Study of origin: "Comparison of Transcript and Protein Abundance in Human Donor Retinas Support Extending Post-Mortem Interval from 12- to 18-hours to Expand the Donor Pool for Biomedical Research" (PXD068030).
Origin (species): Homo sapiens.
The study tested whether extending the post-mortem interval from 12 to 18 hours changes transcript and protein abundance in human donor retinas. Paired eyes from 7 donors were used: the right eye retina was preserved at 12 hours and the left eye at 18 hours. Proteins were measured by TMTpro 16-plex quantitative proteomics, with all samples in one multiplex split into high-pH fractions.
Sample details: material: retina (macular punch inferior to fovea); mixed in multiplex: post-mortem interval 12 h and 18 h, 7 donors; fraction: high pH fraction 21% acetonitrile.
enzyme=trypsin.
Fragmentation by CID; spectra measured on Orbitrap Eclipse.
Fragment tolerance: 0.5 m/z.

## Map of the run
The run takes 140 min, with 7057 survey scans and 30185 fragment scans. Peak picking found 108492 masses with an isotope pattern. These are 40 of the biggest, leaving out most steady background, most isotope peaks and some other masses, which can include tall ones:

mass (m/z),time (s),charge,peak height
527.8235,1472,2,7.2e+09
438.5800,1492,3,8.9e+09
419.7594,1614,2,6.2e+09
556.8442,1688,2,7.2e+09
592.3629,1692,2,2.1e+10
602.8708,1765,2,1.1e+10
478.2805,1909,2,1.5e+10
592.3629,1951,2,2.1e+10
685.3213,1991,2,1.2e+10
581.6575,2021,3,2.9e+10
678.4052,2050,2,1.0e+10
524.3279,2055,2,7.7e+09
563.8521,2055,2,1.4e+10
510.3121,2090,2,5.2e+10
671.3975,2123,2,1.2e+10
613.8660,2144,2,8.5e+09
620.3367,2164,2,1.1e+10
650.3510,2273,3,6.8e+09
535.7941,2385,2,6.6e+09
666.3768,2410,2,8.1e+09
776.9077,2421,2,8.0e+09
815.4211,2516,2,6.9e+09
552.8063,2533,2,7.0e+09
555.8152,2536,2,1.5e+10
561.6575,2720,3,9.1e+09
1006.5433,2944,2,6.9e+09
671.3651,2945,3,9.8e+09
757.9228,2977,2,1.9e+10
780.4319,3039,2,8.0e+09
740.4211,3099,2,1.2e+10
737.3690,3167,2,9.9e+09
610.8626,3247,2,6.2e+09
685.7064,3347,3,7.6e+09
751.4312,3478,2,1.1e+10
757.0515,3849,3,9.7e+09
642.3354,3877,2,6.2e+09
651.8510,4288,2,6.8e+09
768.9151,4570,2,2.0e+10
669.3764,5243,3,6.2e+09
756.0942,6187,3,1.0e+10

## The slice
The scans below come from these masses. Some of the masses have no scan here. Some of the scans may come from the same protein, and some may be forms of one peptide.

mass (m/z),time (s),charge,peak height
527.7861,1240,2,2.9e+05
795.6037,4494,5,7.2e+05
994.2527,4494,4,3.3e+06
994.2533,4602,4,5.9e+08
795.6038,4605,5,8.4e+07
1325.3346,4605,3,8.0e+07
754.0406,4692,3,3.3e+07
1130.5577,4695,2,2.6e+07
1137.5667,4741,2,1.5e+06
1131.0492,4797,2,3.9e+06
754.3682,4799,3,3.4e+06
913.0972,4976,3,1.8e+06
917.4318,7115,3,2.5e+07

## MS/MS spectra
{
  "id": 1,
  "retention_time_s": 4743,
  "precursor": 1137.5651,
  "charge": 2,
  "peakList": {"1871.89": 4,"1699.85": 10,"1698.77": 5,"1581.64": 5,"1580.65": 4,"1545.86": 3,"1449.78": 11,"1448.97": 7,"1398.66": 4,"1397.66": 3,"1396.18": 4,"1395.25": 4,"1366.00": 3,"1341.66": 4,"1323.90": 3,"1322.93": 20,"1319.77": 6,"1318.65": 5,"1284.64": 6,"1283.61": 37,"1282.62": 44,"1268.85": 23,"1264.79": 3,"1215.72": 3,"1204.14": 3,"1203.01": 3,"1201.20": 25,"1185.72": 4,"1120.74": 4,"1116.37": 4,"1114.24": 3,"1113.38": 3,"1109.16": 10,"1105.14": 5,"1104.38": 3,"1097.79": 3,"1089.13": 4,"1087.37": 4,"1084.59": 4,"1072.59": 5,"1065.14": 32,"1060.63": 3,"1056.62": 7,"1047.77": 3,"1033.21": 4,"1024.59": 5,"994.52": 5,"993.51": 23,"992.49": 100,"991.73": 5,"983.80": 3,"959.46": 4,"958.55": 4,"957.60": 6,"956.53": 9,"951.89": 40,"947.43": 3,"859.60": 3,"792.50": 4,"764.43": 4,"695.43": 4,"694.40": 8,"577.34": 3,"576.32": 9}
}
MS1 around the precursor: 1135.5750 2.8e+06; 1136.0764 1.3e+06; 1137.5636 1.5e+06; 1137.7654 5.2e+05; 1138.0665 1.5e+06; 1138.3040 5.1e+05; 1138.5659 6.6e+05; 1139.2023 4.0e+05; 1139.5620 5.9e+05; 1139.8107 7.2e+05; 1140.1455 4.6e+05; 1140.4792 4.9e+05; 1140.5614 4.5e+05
First choice: [TMTpro]-VGDTSLDPNDFDFTVTGR[Methyl]
Certainty: 0.35
From: Methyl-CpG-binding protein 2 (MECP2, P51608), if the peptide is right
Ions assigned:
b7	992.49
y11	1282.62
y11 M+1	1283.61
b7 M+1	993.51
a13	1699.85
y8	956.53
b3	576.32
y6	694.40
y8 M+1	957.60
y15	1698.77
b10	1318.65
b8-NH3	1072.59
y6 M+1	695.43
b5	764.43
b6-H2O	859.60
y12	1397.66
b3 M+1	577.34

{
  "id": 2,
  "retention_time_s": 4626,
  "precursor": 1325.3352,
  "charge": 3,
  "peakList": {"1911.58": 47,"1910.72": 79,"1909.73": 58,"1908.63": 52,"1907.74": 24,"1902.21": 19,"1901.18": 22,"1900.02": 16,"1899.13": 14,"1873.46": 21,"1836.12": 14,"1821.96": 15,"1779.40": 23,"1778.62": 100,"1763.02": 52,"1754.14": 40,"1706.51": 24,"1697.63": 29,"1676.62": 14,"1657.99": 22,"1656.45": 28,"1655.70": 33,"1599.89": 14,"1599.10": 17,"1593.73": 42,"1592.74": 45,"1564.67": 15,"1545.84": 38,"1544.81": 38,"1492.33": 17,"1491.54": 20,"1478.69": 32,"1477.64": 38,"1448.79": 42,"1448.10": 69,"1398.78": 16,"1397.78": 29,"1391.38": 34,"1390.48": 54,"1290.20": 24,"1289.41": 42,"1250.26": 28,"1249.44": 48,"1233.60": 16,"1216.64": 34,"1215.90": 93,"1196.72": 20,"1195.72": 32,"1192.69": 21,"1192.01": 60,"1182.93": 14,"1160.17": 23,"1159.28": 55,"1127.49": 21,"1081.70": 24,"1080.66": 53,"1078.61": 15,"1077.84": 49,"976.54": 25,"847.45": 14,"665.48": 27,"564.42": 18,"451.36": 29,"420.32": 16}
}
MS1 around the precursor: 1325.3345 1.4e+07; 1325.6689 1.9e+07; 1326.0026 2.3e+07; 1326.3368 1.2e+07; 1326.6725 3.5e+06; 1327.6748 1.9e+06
First choice: [TMTpro]-DGEQIEQEEDDEK[TMTpro]YIFSDDSSQLTIK[TMTpro]
Certainty: 0.99
From: Neural cell adhesion molecule 1 (NCAM1, P13591)
Ions assigned:
b15^2+	1215.90
b19^2+	1448.10
y15^2+	1192.01
b14^2+	1159.28
b18^2+	1390.48
y7	1080.66
b13^2+	1077.84
y16^2+	1249.44
b11	1592.74
b16^2+	1289.41
b11 M+1	1593.73
y11	1544.81
b10	1477.64
y11 M+1	1545.84
b23^2+	1655.70
y8	1195.72
b10 M+1	1478.69
y1	451.36
y10	1397.78
y3	665.48
b6	976.54
y7 M+1	1081.70
y12	1657.99
y14^2+	1127.49
y8 M+1	1196.72
b20^2+ or y20-NH3^2+	1491.54
y2	564.42
b22^2+	1599.10
b8	1233.60
b1	420.32
y10 M+1	1398.78
y21^2+ or a11	1564.67
b5	847.45

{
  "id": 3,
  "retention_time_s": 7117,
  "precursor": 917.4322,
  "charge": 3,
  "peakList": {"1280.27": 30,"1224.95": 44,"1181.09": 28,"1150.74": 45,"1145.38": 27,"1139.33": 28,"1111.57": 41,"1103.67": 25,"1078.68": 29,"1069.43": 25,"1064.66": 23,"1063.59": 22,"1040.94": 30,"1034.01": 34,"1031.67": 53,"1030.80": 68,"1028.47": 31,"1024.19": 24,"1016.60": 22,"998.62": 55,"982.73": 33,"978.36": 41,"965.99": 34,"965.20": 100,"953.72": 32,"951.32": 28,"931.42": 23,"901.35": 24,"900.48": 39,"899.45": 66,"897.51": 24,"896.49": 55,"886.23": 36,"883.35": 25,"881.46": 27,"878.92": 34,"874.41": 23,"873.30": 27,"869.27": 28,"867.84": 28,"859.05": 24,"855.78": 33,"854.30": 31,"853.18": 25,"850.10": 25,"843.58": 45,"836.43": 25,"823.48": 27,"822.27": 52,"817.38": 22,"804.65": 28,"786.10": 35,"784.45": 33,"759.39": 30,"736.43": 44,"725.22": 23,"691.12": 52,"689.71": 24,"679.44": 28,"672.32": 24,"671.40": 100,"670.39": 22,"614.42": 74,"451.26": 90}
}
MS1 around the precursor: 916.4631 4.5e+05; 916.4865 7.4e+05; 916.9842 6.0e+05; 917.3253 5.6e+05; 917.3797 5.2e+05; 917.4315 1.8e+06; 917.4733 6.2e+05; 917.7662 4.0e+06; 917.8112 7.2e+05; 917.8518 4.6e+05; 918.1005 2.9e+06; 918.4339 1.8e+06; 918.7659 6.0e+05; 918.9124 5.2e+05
First choice: [Acetyl]-MEC[Carbamidomethyl]DLMETDILESLEDLGYK[TMTpro]
Certainty: 0.99
From: Protein FAM98A (FAM98A, Q8NCA5)
Ions assigned:
y3	671.40
y14^2+	965.20
y1	451.26
y2	614.42
y15^2+	1030.80
y5	899.45
b6	822.27
b5	691.12
b19^2+	1150.74
y18^2+	1224.95
y4	784.45
y6	1028.47
b17^2+	1040.94
y9^2+	679.44
b7	951.32
a9	1139.33
y5-H2O	881.46
y12^2+	850.10
b18^2+	1069.43
y3 M+1	672.32

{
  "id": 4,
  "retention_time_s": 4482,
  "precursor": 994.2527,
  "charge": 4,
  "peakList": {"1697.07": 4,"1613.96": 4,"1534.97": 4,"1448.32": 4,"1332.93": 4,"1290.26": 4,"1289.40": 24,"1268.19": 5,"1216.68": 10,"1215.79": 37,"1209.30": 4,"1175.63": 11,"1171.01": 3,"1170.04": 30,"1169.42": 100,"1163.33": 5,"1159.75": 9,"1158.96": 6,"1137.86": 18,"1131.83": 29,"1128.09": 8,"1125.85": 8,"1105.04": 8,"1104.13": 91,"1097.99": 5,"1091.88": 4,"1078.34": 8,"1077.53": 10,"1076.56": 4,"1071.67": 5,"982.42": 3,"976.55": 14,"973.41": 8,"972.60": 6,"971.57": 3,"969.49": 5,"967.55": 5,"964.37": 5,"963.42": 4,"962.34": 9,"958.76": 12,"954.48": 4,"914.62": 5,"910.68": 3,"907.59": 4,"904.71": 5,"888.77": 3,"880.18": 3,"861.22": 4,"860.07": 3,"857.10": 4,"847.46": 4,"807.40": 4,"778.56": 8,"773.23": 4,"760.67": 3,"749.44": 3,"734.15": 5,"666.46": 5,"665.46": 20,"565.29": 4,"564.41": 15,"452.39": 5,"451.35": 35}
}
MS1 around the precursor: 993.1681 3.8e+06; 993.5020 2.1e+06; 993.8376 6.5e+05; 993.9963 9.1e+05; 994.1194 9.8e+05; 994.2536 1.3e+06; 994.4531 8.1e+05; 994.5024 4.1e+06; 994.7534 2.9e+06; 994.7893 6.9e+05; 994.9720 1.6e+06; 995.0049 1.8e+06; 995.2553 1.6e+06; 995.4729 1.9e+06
Same neutral mass as scan 2, at another charge, but 2 min earlier. Recurring here: scan 2's b5, b6, b13^2+, b15^2+, b16^2+, y1, y2 and y3.
First choice: [TMTpro]-DGEQIEQEEDDEK[TMTpro]YIFSDDSSQLTIK[TMTpro]
Certainty: 0.99
From: Neural cell adhesion molecule 1 (NCAM1, P13591)
Ions assigned:
b15^2+	1215.79
y1	451.35
b16^2+	1289.40
y3	665.46
y2	564.41
b6	976.55
b13^2+	1077.53
y4	778.56
y3 M+1	666.46
y1 M+1	452.39
b21^2+	1534.97
a7	1076.56
y2 M+1	565.29
b5	847.46

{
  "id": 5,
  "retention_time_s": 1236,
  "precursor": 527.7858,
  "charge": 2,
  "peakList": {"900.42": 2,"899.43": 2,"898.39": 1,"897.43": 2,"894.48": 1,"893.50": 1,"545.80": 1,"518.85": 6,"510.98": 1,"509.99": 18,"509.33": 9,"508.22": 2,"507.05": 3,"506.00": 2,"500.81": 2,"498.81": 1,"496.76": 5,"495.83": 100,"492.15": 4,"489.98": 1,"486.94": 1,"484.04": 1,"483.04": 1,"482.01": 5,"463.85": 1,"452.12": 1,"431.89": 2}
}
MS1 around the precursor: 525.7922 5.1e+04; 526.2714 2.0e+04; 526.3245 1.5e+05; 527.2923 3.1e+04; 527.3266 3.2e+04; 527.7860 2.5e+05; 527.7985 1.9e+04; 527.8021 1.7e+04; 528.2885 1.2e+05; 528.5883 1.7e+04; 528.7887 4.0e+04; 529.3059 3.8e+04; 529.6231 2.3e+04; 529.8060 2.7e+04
First choice: [TMTpro]-SGNM[Oxidation]LGR
Certainty: 0.60
From: WD repeat and FYVE domain-containing protein 1 (WDFY1, Q8IWB7), if the peptide is right
Ions assigned:
p-H2O^2+	518.85
y4	492.15

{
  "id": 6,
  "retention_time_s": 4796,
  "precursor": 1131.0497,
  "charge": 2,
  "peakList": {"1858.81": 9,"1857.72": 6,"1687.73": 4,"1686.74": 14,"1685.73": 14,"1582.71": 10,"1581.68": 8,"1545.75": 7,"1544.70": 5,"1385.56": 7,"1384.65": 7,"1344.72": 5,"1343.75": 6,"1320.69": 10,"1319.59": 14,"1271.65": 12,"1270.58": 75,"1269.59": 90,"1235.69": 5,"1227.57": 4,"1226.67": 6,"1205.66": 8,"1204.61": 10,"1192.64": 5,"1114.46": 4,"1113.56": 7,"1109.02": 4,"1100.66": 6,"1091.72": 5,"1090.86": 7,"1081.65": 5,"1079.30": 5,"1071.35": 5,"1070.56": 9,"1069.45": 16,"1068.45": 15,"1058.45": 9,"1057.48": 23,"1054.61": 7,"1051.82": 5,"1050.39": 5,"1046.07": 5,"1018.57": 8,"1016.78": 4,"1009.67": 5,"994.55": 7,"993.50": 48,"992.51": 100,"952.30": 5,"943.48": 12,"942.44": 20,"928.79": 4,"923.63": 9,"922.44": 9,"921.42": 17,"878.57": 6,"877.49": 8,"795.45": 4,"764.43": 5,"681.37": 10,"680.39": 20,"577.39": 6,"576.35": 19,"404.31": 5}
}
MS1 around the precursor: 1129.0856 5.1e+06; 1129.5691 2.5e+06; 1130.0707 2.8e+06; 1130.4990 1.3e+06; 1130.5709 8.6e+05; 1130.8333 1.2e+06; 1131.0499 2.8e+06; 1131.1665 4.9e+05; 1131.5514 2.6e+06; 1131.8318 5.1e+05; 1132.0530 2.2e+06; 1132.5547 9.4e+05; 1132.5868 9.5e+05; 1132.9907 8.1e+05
First choice: [TMTpro]-VGDTSLDPN[Deamidated]DFDFTVTGR
Certainty: 0.98
From: Methyl-CpG-binding protein 2 (MECP2, P51608)
Ions assigned:
b7	992.51
y11	1269.59
y11 M+1	1270.58
b7 M+1	993.50
y9	1057.48
y8	942.44
y6	680.39
b3	576.35
b10	1319.59
y15	1685.73
y15 M+1	1686.74
y8 M+1	943.48
b10 M+1	1320.69
y6 M+1	681.37
b9	1204.61
y9 M+1	1058.45
b6	877.49
b12	1581.68
b9 M+1	1205.66
y12 M+1	1385.56
y12	1384.65
y17	1857.72
b6 M+1	878.57
b3 M+1	577.39
b5	764.43
b1	404.31
y7	795.45

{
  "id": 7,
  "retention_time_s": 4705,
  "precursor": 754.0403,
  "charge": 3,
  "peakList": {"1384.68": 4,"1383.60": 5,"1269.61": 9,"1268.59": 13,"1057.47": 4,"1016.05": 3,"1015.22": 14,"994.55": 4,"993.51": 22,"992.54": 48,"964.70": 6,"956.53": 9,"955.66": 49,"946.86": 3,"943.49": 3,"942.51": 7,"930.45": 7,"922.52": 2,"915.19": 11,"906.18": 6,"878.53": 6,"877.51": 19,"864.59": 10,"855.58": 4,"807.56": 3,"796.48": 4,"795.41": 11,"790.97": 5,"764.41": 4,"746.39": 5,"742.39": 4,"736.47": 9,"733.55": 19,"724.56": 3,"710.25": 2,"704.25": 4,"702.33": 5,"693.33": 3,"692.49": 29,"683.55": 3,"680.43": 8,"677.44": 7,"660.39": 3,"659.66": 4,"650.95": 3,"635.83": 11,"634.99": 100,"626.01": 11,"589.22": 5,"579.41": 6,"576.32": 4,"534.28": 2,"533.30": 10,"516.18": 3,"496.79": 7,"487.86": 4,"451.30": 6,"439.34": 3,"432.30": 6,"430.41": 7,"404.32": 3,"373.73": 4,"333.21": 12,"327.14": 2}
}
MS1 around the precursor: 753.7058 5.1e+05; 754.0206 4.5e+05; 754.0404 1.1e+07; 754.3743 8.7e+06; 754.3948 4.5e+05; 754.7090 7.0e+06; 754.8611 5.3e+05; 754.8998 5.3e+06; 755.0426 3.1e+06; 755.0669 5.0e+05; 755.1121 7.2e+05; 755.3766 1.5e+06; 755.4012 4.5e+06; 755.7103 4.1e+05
Relative to scan 6, this peptide measures about 0.99 Da lighter. Shared peaks include scan 6's b3, b5, b6, b7, y6, y7, y8 and y9.
First choice: [TMTpro]-VGDTSLDPNDFDFTVTGR
Certainty: 0.99
From: Methyl-CpG-binding protein 2 (MECP2, P51608)
Ions assigned:
y11^2+	634.99
b15-H2O^2+	955.66
b7	992.54
y12^2+	692.49
b7 M+1	993.51
b6	877.51
b11^2+	733.55
b16^2+	1015.22
y11	1268.59
y3	333.21
b14^2+	915.19
y11-H2O^2+	626.01
y7	795.41
y5	533.30
b13^2+	864.59
y11 M+1	1269.61
a5	736.47
y6	680.43
y8	942.51
b4	677.44
b6 M+1	878.53
y4	432.30
y12	1383.60
b5-H2O	746.39
b12^2+	790.97
b5	764.41
y7 M+1	796.48
y9	1057.47
b3	576.32
y12 M+1	1384.68
y8 M+1	943.49
b1	404.32
y5 M+1	534.28

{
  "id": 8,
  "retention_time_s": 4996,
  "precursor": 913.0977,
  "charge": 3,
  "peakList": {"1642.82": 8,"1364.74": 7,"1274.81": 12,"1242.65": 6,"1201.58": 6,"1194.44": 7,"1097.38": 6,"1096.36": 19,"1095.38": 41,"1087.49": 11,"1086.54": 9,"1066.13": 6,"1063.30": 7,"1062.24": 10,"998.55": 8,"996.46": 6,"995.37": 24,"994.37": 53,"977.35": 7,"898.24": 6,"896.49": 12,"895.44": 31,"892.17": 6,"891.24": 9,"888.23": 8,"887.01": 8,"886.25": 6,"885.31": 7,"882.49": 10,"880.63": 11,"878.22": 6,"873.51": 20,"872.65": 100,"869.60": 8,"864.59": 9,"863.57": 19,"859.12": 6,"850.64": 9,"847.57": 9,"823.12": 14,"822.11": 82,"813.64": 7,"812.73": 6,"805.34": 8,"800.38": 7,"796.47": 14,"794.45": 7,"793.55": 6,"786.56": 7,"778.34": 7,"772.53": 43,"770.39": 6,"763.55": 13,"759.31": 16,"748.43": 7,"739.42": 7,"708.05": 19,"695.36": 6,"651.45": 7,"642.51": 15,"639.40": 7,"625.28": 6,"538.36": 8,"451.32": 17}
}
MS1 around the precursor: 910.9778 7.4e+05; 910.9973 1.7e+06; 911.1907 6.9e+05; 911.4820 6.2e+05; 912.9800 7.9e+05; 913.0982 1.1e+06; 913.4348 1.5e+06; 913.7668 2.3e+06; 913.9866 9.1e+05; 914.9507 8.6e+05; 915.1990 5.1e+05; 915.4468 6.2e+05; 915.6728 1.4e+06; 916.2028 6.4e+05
First choice: [TMTpro]-IYNTPSASYLEVTPDSENDFGN
Certainty: 0.60
From: Neural cell adhesion molecule 1 (NCAM1, P13591), if the peptide is right
Ions assigned:
b13^2+	872.65
b12^2+	822.11
y9	994.37
b11^2+	772.53
y10	1095.38
y9 M+1	995.37
b10^2+	708.05
y10 M+1	1096.36
b13-H2O^2+	863.57
b4	796.47
b11-H2O^2+	763.55
b20^2+	1274.81
b17^2+	1086.54
b12	1642.82
y9-NH3	977.35
y11	1194.44
b4-H2O	778.34

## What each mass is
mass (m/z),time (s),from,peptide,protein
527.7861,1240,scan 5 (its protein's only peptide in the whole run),[TMTpro]-SGNM[Oxidation]LGR (uncertain),"WDFY1, if the peptide is right (rests on one peptide)"
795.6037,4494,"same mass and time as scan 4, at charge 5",[TMTpro]-DGEQIEQEEDDEK[TMTpro]YIFSDDSSQLTIK[TMTpro],NCAM1
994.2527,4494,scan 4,[TMTpro]-DGEQIEQEEDDEK[TMTpro]YIFSDDSSQLTIK[TMTpro],NCAM1
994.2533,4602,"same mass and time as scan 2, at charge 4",[TMTpro]-DGEQIEQEEDDEK[TMTpro]YIFSDDSSQLTIK[TMTpro],NCAM1
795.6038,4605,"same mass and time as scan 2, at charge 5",[TMTpro]-DGEQIEQEEDDEK[TMTpro]YIFSDDSSQLTIK[TMTpro],NCAM1
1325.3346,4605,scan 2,[TMTpro]-DGEQIEQEEDDEK[TMTpro]YIFSDDSSQLTIK[TMTpro],NCAM1
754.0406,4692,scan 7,[TMTpro]-VGDTSLDPNDFDFTVTGR,MECP2
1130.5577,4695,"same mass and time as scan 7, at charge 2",[TMTpro]-VGDTSLDPNDFDFTVTGR,MECP2
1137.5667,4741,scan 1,[TMTpro]-VGDTSLDPNDFDFTVTGR[Methyl] (only a guess),"MECP2, if the peptide is right"
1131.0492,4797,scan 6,[TMTpro]-VGDTSLDPN[Deamidated]DFDFTVTGR,MECP2
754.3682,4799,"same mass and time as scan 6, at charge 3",[TMTpro]-VGDTSLDPN[Deamidated]DFDFTVTGR,MECP2
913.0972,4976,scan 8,[TMTpro]-IYNTPSASYLEVTPDSENDFGN (uncertain),"NCAM1, if the peptide is right"
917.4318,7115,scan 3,[Acetyl]-MEC[Carbamidomethyl]DLMETDILESLEDLGYK[TMTpro],FAM98A